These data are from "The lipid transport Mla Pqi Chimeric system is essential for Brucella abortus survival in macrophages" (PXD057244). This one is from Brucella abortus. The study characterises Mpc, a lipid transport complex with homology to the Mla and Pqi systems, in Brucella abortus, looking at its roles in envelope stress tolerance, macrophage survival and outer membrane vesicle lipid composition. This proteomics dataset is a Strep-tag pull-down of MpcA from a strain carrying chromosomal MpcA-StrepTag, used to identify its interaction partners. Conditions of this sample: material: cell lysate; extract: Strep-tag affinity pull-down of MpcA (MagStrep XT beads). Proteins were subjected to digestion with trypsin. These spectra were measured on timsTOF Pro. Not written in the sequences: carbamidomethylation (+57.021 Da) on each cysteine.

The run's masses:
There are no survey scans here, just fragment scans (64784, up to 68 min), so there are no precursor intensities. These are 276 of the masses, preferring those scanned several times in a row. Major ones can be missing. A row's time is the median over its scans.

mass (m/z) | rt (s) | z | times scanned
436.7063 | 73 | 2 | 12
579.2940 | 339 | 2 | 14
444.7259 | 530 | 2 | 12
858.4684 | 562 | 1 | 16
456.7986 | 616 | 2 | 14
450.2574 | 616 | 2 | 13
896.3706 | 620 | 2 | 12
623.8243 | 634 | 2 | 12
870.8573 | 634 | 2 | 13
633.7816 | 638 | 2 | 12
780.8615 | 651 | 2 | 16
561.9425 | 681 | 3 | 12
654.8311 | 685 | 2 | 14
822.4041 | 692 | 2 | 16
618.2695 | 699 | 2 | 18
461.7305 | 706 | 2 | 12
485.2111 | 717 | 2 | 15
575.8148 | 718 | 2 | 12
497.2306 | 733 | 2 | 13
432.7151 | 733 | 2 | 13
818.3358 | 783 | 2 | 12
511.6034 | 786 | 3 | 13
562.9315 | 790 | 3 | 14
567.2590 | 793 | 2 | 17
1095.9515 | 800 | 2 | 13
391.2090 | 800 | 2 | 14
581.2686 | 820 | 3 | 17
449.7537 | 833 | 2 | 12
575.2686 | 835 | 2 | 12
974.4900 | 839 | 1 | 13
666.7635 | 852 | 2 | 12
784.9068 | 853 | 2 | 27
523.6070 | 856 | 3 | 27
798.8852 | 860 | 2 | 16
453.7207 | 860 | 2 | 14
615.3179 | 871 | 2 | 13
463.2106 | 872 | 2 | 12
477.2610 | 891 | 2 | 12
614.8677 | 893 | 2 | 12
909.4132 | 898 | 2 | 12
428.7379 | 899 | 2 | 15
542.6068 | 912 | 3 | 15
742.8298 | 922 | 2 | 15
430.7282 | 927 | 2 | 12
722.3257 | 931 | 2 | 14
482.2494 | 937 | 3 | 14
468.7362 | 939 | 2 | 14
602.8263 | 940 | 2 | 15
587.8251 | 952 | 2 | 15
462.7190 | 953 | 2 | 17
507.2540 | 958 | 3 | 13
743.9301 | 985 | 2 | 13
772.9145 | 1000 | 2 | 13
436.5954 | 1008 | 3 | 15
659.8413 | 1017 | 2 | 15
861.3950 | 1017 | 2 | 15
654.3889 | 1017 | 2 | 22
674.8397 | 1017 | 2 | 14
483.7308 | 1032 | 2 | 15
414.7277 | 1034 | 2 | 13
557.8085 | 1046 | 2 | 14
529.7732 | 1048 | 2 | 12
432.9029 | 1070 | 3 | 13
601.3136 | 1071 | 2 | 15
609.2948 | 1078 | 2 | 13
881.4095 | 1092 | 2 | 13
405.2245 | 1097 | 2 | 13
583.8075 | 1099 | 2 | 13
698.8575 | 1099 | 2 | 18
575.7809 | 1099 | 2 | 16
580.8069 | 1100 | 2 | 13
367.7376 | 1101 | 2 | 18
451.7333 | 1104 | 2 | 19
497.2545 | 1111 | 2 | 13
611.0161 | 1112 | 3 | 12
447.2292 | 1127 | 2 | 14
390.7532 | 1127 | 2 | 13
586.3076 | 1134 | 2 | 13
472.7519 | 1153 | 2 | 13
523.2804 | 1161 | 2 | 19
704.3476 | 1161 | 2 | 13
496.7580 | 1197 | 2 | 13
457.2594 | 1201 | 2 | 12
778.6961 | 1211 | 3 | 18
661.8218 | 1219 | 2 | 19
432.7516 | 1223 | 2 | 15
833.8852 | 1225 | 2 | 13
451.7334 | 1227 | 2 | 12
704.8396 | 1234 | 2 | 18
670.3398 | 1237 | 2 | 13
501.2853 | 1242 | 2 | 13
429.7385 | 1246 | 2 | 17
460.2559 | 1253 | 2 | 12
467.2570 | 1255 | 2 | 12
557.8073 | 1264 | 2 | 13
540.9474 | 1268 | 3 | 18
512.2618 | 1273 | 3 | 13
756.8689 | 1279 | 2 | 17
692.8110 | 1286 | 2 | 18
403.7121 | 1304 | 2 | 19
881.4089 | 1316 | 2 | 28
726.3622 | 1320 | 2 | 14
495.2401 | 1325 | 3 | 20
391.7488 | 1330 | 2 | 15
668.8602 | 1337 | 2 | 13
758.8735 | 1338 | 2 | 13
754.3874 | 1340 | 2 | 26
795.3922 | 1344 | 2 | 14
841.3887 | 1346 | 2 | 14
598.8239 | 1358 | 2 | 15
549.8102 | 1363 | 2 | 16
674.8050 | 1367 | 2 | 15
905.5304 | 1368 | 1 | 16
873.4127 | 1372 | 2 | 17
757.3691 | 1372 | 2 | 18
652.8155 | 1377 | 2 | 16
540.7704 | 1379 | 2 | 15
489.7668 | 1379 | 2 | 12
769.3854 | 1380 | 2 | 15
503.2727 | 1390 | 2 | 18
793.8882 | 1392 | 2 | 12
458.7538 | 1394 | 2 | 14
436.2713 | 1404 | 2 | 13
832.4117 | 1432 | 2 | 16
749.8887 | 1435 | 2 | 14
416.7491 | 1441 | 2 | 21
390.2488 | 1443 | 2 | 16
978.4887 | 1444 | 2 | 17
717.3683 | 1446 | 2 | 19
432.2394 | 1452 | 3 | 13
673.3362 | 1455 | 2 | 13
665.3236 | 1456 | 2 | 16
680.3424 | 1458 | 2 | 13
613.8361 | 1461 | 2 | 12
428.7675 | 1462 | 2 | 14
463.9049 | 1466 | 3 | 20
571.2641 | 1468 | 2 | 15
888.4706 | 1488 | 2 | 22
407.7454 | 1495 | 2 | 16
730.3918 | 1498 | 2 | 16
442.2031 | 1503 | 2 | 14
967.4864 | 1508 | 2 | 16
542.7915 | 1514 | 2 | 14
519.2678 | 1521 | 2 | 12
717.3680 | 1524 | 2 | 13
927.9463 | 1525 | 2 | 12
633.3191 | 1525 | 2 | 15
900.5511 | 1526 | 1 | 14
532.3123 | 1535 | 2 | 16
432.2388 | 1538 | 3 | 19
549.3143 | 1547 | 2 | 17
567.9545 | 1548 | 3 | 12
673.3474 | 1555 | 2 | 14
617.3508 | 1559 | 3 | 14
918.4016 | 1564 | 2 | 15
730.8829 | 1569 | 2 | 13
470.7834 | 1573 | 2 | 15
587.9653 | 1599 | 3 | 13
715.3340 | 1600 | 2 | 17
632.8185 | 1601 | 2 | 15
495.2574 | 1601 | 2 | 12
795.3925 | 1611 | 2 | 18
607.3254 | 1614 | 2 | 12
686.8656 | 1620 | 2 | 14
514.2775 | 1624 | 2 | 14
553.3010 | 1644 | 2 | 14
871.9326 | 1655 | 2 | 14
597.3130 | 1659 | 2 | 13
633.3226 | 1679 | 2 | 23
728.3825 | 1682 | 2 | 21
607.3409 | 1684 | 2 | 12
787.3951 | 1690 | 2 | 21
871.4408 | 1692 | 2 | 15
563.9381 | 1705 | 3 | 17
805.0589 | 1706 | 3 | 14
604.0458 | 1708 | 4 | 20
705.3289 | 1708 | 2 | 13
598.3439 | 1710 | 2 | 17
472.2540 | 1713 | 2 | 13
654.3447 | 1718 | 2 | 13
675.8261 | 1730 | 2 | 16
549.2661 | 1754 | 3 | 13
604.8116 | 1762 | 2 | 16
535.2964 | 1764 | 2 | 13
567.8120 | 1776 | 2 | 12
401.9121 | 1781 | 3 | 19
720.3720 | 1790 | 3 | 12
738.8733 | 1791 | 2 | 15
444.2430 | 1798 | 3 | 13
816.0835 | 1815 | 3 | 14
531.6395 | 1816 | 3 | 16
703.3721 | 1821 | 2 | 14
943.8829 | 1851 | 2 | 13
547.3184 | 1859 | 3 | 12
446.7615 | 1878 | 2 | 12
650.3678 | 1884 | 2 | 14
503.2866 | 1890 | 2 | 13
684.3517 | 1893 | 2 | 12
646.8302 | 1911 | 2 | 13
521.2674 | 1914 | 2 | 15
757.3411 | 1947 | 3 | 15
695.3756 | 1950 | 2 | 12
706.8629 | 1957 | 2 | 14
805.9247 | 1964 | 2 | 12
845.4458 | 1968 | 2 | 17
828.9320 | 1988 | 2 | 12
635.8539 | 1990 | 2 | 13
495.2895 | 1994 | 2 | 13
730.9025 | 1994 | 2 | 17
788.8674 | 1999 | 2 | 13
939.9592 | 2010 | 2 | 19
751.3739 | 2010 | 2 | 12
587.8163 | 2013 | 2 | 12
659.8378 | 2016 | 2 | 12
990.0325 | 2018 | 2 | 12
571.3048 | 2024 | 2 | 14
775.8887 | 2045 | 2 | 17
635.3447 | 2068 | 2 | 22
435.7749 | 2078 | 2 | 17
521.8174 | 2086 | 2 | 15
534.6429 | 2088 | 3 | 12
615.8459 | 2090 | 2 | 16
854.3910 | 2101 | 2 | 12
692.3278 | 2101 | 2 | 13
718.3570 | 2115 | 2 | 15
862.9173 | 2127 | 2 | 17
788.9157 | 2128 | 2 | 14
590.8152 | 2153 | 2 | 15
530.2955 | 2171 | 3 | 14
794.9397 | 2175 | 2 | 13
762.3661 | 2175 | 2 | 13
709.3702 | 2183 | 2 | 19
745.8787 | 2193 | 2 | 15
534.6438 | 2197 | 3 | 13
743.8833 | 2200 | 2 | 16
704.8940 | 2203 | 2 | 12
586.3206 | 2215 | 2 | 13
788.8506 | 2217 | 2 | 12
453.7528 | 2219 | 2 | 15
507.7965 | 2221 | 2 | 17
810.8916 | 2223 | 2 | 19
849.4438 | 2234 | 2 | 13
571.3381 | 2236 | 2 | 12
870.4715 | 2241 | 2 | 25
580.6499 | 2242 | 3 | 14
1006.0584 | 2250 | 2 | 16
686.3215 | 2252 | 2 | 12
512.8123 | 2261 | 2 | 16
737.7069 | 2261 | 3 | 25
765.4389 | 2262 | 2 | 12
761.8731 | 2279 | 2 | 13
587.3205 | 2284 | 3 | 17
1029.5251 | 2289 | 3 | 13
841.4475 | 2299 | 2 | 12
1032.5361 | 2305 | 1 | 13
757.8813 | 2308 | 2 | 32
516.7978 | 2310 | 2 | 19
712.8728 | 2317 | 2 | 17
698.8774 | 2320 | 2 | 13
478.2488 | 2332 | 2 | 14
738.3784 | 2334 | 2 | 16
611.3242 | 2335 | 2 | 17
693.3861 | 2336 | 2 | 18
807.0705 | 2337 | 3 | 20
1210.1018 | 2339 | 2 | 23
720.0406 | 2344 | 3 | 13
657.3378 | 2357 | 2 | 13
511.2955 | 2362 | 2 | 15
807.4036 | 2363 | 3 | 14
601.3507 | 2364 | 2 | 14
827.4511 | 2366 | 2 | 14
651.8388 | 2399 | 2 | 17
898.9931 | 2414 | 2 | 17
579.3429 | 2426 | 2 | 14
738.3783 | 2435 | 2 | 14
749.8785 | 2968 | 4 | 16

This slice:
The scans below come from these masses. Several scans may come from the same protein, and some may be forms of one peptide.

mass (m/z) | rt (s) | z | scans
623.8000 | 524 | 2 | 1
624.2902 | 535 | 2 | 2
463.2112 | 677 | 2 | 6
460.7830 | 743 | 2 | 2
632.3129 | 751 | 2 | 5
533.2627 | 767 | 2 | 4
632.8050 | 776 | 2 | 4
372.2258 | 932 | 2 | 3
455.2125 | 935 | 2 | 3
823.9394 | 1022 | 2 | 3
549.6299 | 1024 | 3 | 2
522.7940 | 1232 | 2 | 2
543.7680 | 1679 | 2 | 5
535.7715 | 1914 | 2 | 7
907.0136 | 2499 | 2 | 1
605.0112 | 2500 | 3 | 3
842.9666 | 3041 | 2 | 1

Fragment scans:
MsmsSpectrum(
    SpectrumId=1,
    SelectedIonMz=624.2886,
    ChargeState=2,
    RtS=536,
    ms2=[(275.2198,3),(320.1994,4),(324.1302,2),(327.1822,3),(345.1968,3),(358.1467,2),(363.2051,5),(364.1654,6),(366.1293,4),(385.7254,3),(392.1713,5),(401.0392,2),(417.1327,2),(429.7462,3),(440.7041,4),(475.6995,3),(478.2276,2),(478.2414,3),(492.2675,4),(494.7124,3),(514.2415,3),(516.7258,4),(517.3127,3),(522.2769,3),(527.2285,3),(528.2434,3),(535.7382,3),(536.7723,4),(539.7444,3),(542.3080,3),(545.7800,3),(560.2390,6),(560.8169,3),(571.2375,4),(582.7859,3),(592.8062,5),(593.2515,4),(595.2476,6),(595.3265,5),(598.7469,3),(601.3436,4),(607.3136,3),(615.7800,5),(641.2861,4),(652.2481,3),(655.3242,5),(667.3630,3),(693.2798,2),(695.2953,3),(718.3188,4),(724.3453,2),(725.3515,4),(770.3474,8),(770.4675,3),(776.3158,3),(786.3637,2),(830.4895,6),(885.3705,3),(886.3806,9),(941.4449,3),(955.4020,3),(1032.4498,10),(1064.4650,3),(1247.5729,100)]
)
Fragment ions:
ion	m/z
precursor	1247.5729
y_8	1032.4498
y_6	770.3474
y_3	364.1654
b_3	363.2051
precursor-17(2+)	615.7800
y_5	655.3242
y_8(2+)	516.7258
b_5	593.2515
b_3-18	345.1968
y_4	527.2285
y_7	885.3705
b_8	941.4449
b_4	478.2276
Putative peptide: SKFDN(deam)KYGCK
P(correct): 99%
Source protein: Adenosylhomocysteinase (ahcY, Q57AG3)

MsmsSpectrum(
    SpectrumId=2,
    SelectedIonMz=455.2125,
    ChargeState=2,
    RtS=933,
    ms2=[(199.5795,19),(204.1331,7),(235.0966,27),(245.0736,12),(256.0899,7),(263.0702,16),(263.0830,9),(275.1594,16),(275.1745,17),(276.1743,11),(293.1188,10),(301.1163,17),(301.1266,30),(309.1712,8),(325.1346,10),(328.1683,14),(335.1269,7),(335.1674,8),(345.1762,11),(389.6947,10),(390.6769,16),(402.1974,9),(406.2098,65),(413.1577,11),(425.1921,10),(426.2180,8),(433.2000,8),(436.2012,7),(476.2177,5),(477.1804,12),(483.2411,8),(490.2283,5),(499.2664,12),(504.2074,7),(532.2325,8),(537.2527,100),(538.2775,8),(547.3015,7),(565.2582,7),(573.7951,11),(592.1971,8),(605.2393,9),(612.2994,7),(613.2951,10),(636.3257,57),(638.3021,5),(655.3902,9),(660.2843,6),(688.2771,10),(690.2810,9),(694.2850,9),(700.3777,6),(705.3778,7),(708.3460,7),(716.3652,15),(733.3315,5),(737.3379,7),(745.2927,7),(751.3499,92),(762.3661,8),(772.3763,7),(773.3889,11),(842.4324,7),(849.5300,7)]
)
Fragment ions:
ion	m/z
y_5	537.2527
y_7	751.3499
y_4	406.2098
y_6	636.3257
y_3	275.1745
DVMM internal	477.1804
b_7-18	688.2771
b_3-18	256.0899
b_5	504.2074
b_8-18	745.2927
y_2	204.1331
a_5	476.2177
y_7-18	733.3315
Putative peptide: GTDVMMAGK
P(correct): 99%
Source protein: Adenosylhomocysteinase (ahcY, Q57AG3)

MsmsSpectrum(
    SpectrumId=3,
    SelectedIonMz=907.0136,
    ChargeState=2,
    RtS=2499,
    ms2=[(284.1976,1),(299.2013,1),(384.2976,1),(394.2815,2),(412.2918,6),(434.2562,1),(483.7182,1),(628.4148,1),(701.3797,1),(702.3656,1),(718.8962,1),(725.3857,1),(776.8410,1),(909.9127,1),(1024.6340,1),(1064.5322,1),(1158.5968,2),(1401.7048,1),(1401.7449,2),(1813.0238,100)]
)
Fragment ions:
ion	m/z
precursor	1813.0238
b_4	412.2918
y_13	1401.7449
b_4-18	394.2815
a_4	384.2976
y_4	434.2562
y_13(2+)	701.3797
b_14-17(2+)	725.3857
Putative peptide: KGLLPFPAINVNDSVTK
P(correct): 60%
Source protein: Adenosylhomocysteinase (ahcY, Q57AG3), if the peptide is right

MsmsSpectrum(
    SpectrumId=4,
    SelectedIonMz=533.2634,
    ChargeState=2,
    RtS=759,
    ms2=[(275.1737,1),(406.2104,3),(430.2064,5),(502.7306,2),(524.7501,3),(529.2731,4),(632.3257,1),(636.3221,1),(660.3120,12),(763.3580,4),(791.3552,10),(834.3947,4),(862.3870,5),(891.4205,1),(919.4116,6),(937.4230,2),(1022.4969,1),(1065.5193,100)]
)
Compared with scan 2, the neutral mass is about 156.10 Da heavier. Recurring here: that scan's y_3, y_4 and y_6. Moved by the same mass: scan 2's b_5 to 660.3120 (b_6 here).
Fragment ions:
ion	m/z
precursor	1065.5193
b_6	660.3120
b_7	791.3552
b_9	919.4116
b_4	430.2064
b_8	862.3870
y_8-18	834.3947
b_5	529.2731
a_7	763.3580
precursor-17(2+)	524.7501
y_4	406.2104
y_6	636.3221
y_9-18	891.4205
y_3	275.1737
Putative peptide: RGTDVMMAGK
P(correct): 99%
Source protein: Adenosylhomocysteinase (ahcY, Q57AG3)

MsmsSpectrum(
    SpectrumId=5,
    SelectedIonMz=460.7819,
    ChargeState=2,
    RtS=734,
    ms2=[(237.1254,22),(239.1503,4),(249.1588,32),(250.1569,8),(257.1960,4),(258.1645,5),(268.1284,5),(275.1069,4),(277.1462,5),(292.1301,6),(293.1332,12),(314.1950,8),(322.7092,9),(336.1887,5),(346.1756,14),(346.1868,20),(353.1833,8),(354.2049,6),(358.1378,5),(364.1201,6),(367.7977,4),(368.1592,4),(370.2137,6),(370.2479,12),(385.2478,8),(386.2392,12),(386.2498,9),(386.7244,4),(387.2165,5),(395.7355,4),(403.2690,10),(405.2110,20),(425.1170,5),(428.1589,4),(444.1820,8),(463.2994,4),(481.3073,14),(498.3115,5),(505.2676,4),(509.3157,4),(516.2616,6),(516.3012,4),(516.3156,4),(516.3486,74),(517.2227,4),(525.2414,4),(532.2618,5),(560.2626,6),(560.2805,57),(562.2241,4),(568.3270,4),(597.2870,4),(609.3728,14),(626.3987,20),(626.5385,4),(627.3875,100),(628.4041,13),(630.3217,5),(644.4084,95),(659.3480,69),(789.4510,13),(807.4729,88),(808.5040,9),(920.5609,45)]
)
Fragment ions:
ion	m/z
y_5-17	627.3875
y_5	644.4084
y_6	807.4729
y_4	516.3486
precursor	920.5609
a_2	249.1588
b_3	405.2110
LQK internal	370.2479
y_3-17	386.2392
y_3	403.2690
y_5(2+)	322.7092
y_5-17(2+)	314.1950
YQ internal	292.1301
y_2-18	257.1960
Putative peptide: LYQLQKK
P(correct): 95%
Source protein: Adenosylhomocysteinase (ahcY, Q57AG3)

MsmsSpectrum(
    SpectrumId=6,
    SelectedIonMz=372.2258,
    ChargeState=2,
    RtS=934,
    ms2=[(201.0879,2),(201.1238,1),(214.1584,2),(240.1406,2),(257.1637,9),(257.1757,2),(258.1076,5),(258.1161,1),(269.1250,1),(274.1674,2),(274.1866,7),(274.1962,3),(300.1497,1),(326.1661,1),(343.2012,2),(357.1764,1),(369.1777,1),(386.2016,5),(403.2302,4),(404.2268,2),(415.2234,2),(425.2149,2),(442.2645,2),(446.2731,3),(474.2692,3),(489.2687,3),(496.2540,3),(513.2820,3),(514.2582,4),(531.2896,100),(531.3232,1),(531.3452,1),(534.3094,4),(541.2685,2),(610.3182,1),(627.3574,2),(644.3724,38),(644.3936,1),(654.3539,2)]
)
Fragment ions:
ion	m/z
y_5	531.2896
y_6	644.3724
y_2-17	257.1637
y_2	274.1866
y_3-17	386.2016
GAE internal	258.1076
y_5-17	514.2582
y_3	403.2302
y_4	474.2692
y_5-18	513.2820
AE internal	201.0879
GAEV internal	357.1764
Putative peptide: VLGAEVR
P(correct): 99%
Source protein: Adenosylhomocysteinase (ahcY, Q57AG3)

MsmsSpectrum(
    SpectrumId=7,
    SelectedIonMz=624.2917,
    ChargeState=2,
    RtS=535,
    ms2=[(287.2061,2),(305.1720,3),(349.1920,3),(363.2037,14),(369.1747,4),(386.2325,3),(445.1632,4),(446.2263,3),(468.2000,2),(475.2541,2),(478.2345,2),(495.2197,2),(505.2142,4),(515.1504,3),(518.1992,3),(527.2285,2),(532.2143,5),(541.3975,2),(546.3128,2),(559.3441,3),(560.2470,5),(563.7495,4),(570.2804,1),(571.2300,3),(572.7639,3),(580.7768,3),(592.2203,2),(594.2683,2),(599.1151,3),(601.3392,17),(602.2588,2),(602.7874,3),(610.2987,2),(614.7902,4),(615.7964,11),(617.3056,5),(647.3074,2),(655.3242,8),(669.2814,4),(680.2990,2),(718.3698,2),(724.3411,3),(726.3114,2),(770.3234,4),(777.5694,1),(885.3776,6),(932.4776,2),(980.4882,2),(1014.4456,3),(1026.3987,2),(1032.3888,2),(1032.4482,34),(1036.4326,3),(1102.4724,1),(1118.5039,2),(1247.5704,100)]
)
The same precursor as scan 1 and at about the same time. Shared peaks include scan 1's b_3, b_4, y_4, y_5, y_7 and y_8.
Fragment ions:
ion	m/z
precursor	1247.5704
y_8	1032.4482
b_3	363.2037
y_5	655.3242
y_7	885.3776
y_9(2+)	580.7768
y_8-18	1014.4456
y_4	527.2285
b_4	478.2345
Putative peptide: SKFDN(deam)KYGCK
P(correct): 99%
Source protein: Adenosylhomocysteinase (ahcY, Q57AG3)

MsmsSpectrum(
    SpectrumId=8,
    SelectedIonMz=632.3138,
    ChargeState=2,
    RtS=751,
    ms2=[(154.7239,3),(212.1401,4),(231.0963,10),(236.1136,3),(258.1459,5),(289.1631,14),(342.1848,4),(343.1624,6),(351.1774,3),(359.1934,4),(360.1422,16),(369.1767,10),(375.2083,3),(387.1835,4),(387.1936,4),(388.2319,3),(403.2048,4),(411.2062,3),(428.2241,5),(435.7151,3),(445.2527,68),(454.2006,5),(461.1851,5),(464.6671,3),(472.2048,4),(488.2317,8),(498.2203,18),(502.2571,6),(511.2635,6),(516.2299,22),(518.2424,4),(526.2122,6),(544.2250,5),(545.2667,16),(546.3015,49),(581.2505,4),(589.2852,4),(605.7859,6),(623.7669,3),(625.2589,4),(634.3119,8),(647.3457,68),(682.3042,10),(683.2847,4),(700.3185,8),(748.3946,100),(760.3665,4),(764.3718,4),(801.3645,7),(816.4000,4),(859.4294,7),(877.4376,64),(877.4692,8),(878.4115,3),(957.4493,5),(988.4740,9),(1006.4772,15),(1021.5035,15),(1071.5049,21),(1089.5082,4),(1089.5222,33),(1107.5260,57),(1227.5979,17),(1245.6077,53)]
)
Fragment ions:
ion	m/z
y_7	748.3946
y_6	647.3457
y_4	445.2527
y_8	877.4376
y_10	1107.5260
y_5	546.3015
y_10-18	1089.5222
b_5	516.2299
b_11-18	1071.5049
b_5-18	498.2203
y_10-18(2+)	545.2667
TEE internal	360.1422
y_9	1006.4772
y_2	289.1631
TE internal	231.0963
b_4-18	369.1767
y_9-18	988.4740
a_5	488.2317
b_7-18	700.3185
y_8-18	859.4294
b_8-18	801.3645
b_10-18	957.4493
b_3	258.1459
y_4-17	428.2241
TEET internal	461.1851
b_11	1089.5082
a_4	359.1934
b_4	387.1835
y_3	388.2319
Putative peptide: GVTEETTTGVNR
P(correct): 99%
Source protein: Adenosylhomocysteinase (ahcY, Q57AG3)

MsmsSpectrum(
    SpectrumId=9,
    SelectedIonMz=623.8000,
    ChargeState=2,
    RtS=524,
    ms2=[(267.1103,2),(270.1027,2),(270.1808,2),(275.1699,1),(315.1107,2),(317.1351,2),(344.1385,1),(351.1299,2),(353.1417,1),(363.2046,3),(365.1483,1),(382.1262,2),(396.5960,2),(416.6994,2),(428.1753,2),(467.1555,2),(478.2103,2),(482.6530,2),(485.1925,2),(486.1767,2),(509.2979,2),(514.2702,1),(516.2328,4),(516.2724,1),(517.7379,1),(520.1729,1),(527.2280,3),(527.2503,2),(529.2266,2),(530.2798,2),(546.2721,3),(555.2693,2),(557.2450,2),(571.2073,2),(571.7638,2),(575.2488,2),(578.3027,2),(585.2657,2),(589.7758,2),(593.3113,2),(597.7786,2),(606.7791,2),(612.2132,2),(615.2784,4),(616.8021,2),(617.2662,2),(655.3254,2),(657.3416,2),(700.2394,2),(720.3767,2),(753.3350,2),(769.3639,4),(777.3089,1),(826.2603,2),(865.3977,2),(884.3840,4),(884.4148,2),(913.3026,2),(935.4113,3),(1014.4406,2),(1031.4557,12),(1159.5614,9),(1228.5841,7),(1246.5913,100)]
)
Relative to scan 1, this peptide measures about 0.98 Da lighter. The peaks in common include scan 1's b_3, y_4 and y_5. Shifted by that mass, divided by the ion's charge: that scan's y_6 to 769.3639, y_7 to 884.3840, y_8 to 1031.4557, y_8(2+) to 516.2328.
Fragment ions:
ion	m/z
precursor	1246.5913
y_8	1031.4557
y_9	1159.5614
y_7	884.3840
precursor-17(2+)	615.2784
y_8(2+)	516.2328
y_6	769.3639
b_3	363.2046
y_4	527.2280
y_5	655.3254
y_9-17(2+)	571.7638
b_6	720.3767
b_5-17	575.2488
y_8-17	1014.4406
Putative peptide: SKFDNKYGCK
P(correct): 99%
Source protein: Adenosylhomocysteinase (ahcY, Q57AG3)

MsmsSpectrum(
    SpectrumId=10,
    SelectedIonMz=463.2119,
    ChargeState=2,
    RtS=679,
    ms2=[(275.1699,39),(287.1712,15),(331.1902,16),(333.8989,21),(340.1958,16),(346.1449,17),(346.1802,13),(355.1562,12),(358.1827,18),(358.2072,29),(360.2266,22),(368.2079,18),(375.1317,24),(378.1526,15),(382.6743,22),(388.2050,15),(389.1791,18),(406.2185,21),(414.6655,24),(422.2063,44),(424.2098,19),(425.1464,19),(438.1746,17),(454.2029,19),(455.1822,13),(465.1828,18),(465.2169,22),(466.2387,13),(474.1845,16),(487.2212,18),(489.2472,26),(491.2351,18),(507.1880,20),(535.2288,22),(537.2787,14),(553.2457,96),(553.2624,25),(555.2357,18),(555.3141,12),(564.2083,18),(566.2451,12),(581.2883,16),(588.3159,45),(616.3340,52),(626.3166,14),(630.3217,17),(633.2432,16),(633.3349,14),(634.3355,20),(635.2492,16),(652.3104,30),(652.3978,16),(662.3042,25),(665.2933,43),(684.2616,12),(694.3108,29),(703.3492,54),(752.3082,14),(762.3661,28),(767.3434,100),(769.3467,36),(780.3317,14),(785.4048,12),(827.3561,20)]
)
Relative to scan 2, the neutral mass is about 16.00 Da heavier. The peaks in common include scan 2's y_3. Moved by the same mass: scan 2's y_4 to 422.2063, y_5 to 553.2457, y_6 to 652.3104, y_7 to 767.3434.
Fragment ions:
ion	m/z
y_7	767.3434
y_5	553.2457
y_6-64	588.3159
y_4	422.2063
y_3	275.1699
y_6	652.3104
y_4-64	358.2072
y_5-64	489.2472
precursor-18(2+)	454.2029
DVM internal	346.1449
b_6-18	633.2432
VMM(ox) internal	378.1526
b_4-18	355.1562
Putative peptide: GTDVMM(ox)AGK
P(correct): 85%
Other contenders: GTDVM(ox)MAGK (prob. 15%)
The site of the modification is ambiguous.
Source protein: Adenosylhomocysteinase (ahcY, Q57AG3)

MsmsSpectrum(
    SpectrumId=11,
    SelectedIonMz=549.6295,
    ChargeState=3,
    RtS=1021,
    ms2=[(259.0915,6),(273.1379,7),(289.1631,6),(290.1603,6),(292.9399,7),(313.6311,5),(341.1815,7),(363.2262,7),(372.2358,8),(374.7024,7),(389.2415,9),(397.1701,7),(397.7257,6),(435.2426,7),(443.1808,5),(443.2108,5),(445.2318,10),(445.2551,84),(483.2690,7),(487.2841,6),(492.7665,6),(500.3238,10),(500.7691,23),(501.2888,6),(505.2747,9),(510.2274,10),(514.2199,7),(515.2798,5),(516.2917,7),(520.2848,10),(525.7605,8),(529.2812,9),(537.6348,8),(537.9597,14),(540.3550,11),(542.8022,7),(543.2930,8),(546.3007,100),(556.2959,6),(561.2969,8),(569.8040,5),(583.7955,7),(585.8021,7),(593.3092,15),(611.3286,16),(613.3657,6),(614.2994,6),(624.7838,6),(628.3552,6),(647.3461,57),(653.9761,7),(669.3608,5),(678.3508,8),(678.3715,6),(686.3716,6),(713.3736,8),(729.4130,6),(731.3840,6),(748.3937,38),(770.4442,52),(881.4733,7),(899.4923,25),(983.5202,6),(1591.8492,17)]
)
Relative to scan 8, this peptide measures about 383.25 Da heavier. Recurring here: that scan's y_2, y_4, y_5, y_6 and y_7. Shifted by that mass: that scan's b_4 to 770.4442 (b_8 here), b_5 to 899.4923 (b_9 here).
Fragment ions:
ion	m/z
y_5	546.3007
y_4	445.2551
y_6	647.3461
b_8	770.4442
y_7	748.3937
b_9	899.4923
b_10(2+)	500.7691
b_12-17(2+)	593.3092
b_6	540.3550
y_5-17	529.2812
b_9-18	881.4733
y_7(2+)	374.7024
EE internal	259.0915
b_10-17	983.5202
y_2	289.1631
Putative peptide: AAIKGVTEETTTGVNR
P(correct): 90%
Source protein: Adenosylhomocysteinase (ahcY, Q57AG3)

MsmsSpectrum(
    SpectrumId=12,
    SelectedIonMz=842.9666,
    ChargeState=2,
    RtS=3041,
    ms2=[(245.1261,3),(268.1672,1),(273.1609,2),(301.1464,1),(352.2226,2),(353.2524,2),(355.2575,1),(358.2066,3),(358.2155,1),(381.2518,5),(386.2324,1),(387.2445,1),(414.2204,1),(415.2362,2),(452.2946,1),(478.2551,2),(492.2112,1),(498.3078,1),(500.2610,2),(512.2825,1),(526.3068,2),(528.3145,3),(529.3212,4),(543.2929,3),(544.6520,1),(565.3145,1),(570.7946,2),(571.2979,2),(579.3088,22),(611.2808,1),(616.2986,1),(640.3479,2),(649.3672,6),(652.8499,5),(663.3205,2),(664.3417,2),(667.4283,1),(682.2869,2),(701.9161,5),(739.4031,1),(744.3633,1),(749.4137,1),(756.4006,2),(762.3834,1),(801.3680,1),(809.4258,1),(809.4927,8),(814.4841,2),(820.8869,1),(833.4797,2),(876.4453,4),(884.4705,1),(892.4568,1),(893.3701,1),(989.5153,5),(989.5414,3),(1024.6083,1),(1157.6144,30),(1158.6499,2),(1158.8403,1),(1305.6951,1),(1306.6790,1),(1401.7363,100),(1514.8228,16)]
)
Fragment ions:
ion	m/z
y_13	1401.7363
y_11	1157.6144
y_11(2+)	579.3088
y_14	1514.8228
b_8	809.4927
b_4	381.2518
y_12(2+)	652.8499
y_9	989.5153
y_8	876.4453
PF internal	245.1261
b_5	528.3145
y_11-17(2+) isotope	571.2979
a_4	353.2524
y_6	663.3205
y_11-17(2+)	570.7946
PFPAIN internal	640.3479
y_14-17(2+)	749.4137
Putative peptide: GLLPFPAINVNDSVTK
P(correct): 90%
Source protein: Adenosylhomocysteinase (ahcY, Q57AG3)

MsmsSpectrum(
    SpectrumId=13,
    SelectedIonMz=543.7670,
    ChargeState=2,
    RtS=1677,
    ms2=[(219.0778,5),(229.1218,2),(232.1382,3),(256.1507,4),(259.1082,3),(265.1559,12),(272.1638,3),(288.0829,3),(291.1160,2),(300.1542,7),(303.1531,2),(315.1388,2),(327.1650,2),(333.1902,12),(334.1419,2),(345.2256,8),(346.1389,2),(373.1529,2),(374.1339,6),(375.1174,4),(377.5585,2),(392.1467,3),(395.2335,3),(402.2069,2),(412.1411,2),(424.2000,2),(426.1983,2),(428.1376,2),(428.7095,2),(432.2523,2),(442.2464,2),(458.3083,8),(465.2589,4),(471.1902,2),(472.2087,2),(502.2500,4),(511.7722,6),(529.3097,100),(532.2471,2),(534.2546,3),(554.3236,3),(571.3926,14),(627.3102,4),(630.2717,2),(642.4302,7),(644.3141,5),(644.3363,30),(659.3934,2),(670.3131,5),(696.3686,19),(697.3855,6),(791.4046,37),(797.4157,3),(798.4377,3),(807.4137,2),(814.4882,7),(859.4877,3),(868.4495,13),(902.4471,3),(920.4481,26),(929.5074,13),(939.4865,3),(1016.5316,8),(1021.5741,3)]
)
Fragment ions:
ion	m/z
y_6	696.3686
y_8	868.4495
b_2	219.0778
y_7	797.4157
y_9	939.4865
b_4-18	373.1529
b_4-64	327.1650
Putative peptide: M(ox)AATPGFFTK
P(correct): 90%
Source protein: Adenosylhomocysteinase (ahcY, Q57AG3)

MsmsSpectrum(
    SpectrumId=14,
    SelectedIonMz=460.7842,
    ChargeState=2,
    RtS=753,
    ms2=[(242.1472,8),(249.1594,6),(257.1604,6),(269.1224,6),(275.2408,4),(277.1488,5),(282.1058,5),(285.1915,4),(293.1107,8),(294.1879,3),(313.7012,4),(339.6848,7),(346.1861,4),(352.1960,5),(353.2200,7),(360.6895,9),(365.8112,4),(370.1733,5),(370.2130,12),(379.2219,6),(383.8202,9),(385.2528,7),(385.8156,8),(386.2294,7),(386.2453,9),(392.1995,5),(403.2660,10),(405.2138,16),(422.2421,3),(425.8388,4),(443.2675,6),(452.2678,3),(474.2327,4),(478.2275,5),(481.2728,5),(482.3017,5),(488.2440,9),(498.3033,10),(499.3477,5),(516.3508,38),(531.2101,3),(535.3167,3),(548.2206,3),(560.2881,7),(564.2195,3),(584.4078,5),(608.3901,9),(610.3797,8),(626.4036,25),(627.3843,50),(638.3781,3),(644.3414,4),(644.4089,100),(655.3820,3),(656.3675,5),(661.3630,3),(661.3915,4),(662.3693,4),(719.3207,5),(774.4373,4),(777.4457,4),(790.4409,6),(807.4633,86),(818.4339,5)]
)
Same precursor as scan 5 and at about the same time. Recurring here: scan 5's b_3, y_3, y_4, y_5 and y_6.
Fragment ions:
ion	m/z
y_5	644.4089
y_6	807.4633
y_5-17	627.3843
y_4	516.3508
b_3	405.2138
y_3	403.2660
QLQK internal	498.3033
y_3-18	385.2528
a_2	249.1594
y_6-17	790.4409
QK internal	257.1604
precursor-17(2+)	452.2678
Putative peptide: LYQLQKK
P(correct): 99%
Source protein: Adenosylhomocysteinase (ahcY, Q57AG3)

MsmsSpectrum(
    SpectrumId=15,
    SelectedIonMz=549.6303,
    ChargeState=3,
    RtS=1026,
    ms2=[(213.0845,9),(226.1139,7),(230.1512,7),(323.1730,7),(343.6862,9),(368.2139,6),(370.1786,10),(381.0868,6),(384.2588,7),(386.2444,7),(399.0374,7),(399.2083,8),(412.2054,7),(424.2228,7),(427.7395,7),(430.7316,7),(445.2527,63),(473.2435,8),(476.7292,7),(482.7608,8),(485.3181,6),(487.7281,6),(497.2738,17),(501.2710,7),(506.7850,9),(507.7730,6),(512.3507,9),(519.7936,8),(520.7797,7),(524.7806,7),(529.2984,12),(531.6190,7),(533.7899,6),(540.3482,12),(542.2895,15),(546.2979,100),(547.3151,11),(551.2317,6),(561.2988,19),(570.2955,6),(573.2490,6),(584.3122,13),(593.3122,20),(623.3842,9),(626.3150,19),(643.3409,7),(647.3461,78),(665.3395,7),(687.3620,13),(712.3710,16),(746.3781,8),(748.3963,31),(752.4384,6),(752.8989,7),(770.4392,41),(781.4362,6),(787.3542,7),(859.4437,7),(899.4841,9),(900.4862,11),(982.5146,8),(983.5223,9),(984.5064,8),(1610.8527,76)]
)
The same precursor as scan 11 and at about the same time. Shared peaks include that scan's b_6, b_8, b_9, y_4, y_5, y_6 and y_7.
Fragment ions:
ion	m/z
y_5	546.2979
y_6	647.3461
y_4	445.2527
b_8	770.4392
y_7	748.3963
b_11-18(2+)	542.2895
y_13-18(2+)	687.3620
b_6	540.3482
b_9 isotope	900.4862
b_9	899.4841
a_6	512.3507
b_10-18 isotope	983.5223
b_7-18	623.3842
b_10-18	982.5146
y_14(2+)	752.8989
b_4	384.2588
b_8-18	752.4384
Putative peptide: AAIKGVTEETTTGVNR
P(correct): 99%
Source protein: Adenosylhomocysteinase (ahcY, Q57AG3)

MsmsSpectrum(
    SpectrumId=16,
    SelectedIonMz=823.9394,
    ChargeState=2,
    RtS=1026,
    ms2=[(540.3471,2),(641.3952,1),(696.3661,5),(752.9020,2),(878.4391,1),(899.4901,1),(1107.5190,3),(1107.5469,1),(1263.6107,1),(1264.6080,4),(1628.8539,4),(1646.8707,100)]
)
The same neutral mass as scan 15, in a different charge state and at about the same time. The peaks in common include that scan's b_6, b_9 and y_14(2+).
Fragment ions:
ion	m/z
precursor	1646.8707
y_13(2+)	696.3661
y_10	1107.5190
b_6	540.3471
y_14(2+)	752.9020
b_7	641.3952
y_12	1263.6107
b_9	899.4901
Putative peptide: AAIKGVTEETTTGVNR
P(correct): 90%
Source protein: Adenosylhomocysteinase (ahcY, Q57AG3)

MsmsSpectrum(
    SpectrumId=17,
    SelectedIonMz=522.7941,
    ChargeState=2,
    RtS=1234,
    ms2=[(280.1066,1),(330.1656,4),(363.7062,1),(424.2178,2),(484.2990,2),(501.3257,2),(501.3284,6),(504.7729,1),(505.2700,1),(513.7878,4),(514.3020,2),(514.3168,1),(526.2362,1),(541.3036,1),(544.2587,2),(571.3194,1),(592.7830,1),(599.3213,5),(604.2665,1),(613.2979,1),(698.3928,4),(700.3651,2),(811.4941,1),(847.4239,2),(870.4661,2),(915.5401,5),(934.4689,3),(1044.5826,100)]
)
Fragment ions:
ion	m/z
precursor	1044.5826
y_8	915.5401
y_5-17	599.3213
precursor-18(2+)	513.7878
y_6-17	698.3928
b_3	330.1656
y_4-17	484.2990
y_4	501.3257
b_8	870.4661
b_5	544.2587
Putative peptide: ESLVDGIRR
P(correct): 99%
Source protein: Adenosylhomocysteinase (ahcY, Q57AG3)

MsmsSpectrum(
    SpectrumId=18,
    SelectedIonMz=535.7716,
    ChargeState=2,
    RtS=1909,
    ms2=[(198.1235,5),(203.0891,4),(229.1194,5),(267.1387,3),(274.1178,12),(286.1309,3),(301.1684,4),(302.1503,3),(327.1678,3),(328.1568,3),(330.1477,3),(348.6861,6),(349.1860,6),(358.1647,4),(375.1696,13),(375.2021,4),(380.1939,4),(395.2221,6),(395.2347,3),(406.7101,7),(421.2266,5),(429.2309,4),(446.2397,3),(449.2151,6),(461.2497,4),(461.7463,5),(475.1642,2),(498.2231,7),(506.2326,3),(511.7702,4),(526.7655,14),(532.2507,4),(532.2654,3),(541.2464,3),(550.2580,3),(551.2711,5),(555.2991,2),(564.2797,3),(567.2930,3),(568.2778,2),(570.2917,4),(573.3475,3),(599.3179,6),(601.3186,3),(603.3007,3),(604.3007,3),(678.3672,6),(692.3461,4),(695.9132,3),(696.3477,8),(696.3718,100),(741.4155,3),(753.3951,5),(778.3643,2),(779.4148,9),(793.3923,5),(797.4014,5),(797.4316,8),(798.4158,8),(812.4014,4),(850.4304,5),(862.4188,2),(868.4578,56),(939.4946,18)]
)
Against scan 13, the neutral mass is about 15.99 Da lighter. Recurring here: that scan's y_6, y_8 and y_9.
Fragment ions:
ion	m/z
y_6	696.3718
y_8	868.4578
y_9	939.4946
precursor-18(2+)	526.7655
b_4	375.1696
b_3	274.1178
y_7-18	779.4148
y_6(2+)	348.6861
y_6-18	678.3672
PGFF internal	449.2151
y_5	599.3179
y_9-18(2+)	461.2497
ATPG internal	327.1678
y_3	395.2347
PGF internal	302.1503
Putative peptide: MAATPGFFTK
P(correct): 99%
Source protein: Adenosylhomocysteinase (ahcY, Q57AG3)

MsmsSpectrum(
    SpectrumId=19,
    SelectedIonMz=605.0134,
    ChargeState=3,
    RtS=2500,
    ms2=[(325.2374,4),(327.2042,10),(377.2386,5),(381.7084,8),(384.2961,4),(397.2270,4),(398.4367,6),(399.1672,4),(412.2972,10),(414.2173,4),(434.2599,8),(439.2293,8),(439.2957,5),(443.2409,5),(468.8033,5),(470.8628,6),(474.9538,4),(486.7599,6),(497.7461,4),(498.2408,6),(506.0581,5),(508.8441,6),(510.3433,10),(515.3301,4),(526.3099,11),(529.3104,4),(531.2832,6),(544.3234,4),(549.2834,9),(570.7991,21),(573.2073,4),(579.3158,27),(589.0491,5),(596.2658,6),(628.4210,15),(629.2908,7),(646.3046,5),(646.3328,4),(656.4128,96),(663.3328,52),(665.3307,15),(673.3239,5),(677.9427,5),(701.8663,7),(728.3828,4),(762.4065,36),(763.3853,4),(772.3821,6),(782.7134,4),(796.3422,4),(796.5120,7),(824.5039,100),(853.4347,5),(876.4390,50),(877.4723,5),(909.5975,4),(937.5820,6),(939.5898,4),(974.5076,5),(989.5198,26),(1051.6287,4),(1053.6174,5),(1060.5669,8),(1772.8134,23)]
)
Against scan 12, the neutral mass is about 128.10 Da heavier. Recurring here: that scan's y_6, y_8, y_9 and y_11(2+). Moved by the same mass: that scan's b_5 to 656.4128 (b_6 here), b_8 to 937.5820 (b_9 here).
Fragment ions:
ion	m/z
b_8	824.5039
b_6	656.4128
y_6	663.3328
y_8	876.4390
y_7	762.4065
y_11(2+)	579.3158
y_9	989.5198
y_11-17(2+)	570.7991
a_6	628.4210
b_10(2+)	526.3099
INV internal	327.2042
b_4	412.2972
y_5	549.2834
y_4	434.2599
y_7(2+)	381.7084
y_10	1060.5669
a_8	796.5120
y_5-18	531.2832
b_9	937.5820
y_9-17(2+)	486.7599
y_6-17	646.3046
b_7(2+)	377.2386
b_10	1051.6287
a_4	384.2961
a_9	909.5975
Putative peptide: KGLLPFPAINVNDSVTK
P(correct): 99%
Source protein: Adenosylhomocysteinase (ahcY, Q57AG3)

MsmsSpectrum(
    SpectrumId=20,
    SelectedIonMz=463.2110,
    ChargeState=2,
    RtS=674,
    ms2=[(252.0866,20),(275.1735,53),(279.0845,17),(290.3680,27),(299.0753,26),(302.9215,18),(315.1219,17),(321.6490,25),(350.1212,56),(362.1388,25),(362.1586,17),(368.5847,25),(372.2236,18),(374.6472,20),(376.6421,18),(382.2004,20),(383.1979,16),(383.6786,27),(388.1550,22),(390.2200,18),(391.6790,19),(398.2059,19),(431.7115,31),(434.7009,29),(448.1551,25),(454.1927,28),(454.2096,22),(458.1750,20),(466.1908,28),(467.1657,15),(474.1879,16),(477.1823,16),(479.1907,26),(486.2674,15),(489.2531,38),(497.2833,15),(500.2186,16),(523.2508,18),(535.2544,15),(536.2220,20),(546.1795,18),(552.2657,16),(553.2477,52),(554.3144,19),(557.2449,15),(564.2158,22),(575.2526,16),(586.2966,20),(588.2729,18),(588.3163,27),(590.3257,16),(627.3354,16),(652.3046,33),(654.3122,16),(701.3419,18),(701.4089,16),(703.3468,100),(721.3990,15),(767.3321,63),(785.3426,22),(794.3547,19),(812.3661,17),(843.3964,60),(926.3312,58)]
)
The same precursor as scan 10 and at about the same time. Shared peaks include scan 10's y_3, y_5, y_6 and y_7.
Fragment ions:
ion	m/z
y_7-64	703.3468
y_7	767.3321
y_3	275.1735
y_5	553.2477
y_5-64	489.2531
y_6	652.3046
y_8(2+)	434.7009
y_6-64	588.3163
precursor-18(2+)	454.2096
y_5-17	536.2220
Putative peptide: GTDVMM(ox)AGK
P(correct): 55%
Other contenders: GTDVM(ox)MAGK (prob. 40%)
The site of the modification is ambiguous.
Source protein: Adenosylhomocysteinase (ahcY, Q57AG3)

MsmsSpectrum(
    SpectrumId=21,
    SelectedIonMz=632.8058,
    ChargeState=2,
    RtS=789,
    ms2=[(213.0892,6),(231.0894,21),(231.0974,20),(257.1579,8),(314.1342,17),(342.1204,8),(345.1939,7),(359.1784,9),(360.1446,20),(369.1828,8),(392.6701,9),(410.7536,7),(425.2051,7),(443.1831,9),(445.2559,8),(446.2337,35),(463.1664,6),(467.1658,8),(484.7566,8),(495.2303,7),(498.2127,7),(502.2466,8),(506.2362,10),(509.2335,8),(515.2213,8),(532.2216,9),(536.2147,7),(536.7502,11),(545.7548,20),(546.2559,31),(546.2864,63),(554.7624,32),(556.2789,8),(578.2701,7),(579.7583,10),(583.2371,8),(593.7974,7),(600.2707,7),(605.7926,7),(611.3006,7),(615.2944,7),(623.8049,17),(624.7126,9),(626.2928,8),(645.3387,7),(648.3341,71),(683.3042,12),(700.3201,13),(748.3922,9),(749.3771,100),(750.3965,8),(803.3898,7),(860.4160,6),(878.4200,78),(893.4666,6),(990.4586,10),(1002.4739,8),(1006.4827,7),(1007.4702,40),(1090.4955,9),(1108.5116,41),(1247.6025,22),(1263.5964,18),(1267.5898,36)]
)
Relative to scan 8, this peptide measures about 0.98 Da heavier. Moved by the same mass: that scan's b_11 to 1090.4955, y_4 to 446.2337, y_6 to 648.3341, y_7 to 749.3771, y_8 to 878.4200.
Fragment ions:
ion	m/z
y_7	749.3771
y_8	878.4200
y_6	648.3341
y_10	1108.5116
y_9	1007.4702
y_4	446.2337
y_10(2+)	554.7624
y_10-17(2+)	546.2559
TE internal	231.0974
y_10-18(2+)	545.7548
precursor-18(2+)	623.8049
b_7-18	700.3201
b_11	1090.4955
b_4-18	369.1828
y_9-18(2+)	495.2303
b_5-18	498.2127
y_8-18	860.4160
TE-18 internal	213.0892
Putative peptide: GVTEETTTGVN(deam)R
P(correct): 95%
Source protein: Adenosylhomocysteinase (ahcY, Q57AG3)

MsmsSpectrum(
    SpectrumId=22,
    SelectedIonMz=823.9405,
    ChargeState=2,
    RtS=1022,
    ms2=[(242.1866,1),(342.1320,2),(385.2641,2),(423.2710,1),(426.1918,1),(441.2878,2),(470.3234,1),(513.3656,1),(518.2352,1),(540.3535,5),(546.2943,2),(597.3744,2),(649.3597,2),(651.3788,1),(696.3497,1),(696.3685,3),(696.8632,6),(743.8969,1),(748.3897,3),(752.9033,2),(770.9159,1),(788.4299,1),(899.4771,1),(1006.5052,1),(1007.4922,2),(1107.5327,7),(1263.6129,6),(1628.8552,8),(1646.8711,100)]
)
Same neutral mass as scan 11, in a different charge state and at about the same time. The peaks in common include scan 11's b_6, b_9, y_5 and y_7.
Fragment ions:
ion	m/z
precursor	1646.8711
y_10	1107.5327
y_12	1263.6129
b_6	540.3535
y_13(2+)	696.3685
y_7	748.3897
b_5	441.2878
y_14(2+)	752.9033
y_5	546.2943
b_5-18	423.2710
y_14-18(2+)	743.8969
b_9	899.4771
y_15(2+)	788.4299
Putative peptide: AAIKGVTEETTTGVNR
P(correct): 99%
Source protein: Adenosylhomocysteinase (ahcY, Q57AG3)

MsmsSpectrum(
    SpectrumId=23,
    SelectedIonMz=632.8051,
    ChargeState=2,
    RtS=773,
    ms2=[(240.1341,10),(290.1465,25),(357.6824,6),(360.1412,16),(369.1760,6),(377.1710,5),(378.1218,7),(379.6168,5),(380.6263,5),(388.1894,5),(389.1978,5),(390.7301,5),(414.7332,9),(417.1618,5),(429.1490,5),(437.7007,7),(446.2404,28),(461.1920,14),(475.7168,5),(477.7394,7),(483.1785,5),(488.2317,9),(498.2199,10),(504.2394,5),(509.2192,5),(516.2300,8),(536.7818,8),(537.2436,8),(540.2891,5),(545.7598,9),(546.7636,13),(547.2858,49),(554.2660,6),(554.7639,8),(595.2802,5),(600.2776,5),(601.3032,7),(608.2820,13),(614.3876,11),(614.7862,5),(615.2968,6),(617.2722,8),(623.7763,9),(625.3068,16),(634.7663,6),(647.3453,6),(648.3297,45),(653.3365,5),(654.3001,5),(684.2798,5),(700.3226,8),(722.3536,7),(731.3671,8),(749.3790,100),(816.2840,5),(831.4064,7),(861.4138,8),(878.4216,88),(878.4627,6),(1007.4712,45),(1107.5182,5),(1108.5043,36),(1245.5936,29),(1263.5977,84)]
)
The same precursor as scan 21 and at about the same time. Shared peaks include scan 21's y_4, y_6, y_7, y_8, y_9, y_10 and y_10(2+).
Fragment ions:
ion	m/z
y_7	749.3790
y_8	878.4216
y_5	547.2858
y_6	648.3297
y_9	1007.4712
y_10	1108.5043
y_4	446.2404
y_2	290.1465
TEE internal	360.1412
TEET internal	461.1920
b_3-18	240.1341
b_5-18	498.2199
y_10-18(2+)	545.7598
b_5	516.2300
y_10(2+)	554.7639
b_6	617.2722
b_7-18	700.3226
y_7-18	731.3671
b_4-18	369.1760
y_11-18(2+)	595.2802
y_9(2+)	504.2394
Putative peptide: GVTEETTTGVN(deam)R
P(correct): 99%
Source protein: Adenosylhomocysteinase (ahcY, Q57AG3)

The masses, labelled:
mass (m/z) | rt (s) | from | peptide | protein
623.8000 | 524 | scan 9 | SKFDNKYGCK | ahcY
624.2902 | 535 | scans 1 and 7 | SKFDN(deam)KYGCK | ahcY
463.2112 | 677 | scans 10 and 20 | GTDVMM(ox)AGK (site uncertain) | ahcY
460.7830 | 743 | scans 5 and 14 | LYQLQKK | ahcY
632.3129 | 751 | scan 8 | GVTEETTTGVNR | ahcY
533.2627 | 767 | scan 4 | RGTDVMMAGK | ahcY
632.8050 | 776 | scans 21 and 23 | GVTEETTTGVN(deam)R | ahcY
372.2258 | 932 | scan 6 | VLGAEVR | ahcY
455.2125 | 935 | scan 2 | GTDVMMAGK | ahcY
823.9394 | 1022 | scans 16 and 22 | AAIKGVTEETTTGVNR | ahcY
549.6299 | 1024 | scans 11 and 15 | AAIKGVTEETTTGVNR | ahcY
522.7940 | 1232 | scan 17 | ESLVDGIRR | ahcY
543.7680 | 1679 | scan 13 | M(ox)AATPGFFTK | ahcY
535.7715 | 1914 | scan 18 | MAATPGFFTK | ahcY
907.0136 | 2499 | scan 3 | KGLLPFPAINVNDSVTK (uncertain) | ahcY, if the peptide is right
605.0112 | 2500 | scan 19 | KGLLPFPAINVNDSVTK | ahcY
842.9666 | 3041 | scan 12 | GLLPFPAINVNDSVTK | ahcY

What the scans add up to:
- Scans 1, 2, 4, 5, 6, 7, 8, 9, 10, 11, 12, 13, 14, 15, 16, 17, 18, 19, 20, 21, 22 and 23: 11 peptides of Adenosylhomocysteinase (ahcY, Q57AG3). These scans cover residues 69-75, 172-181 and 184-250 of its 466 residues. Scan 3 may belong here too.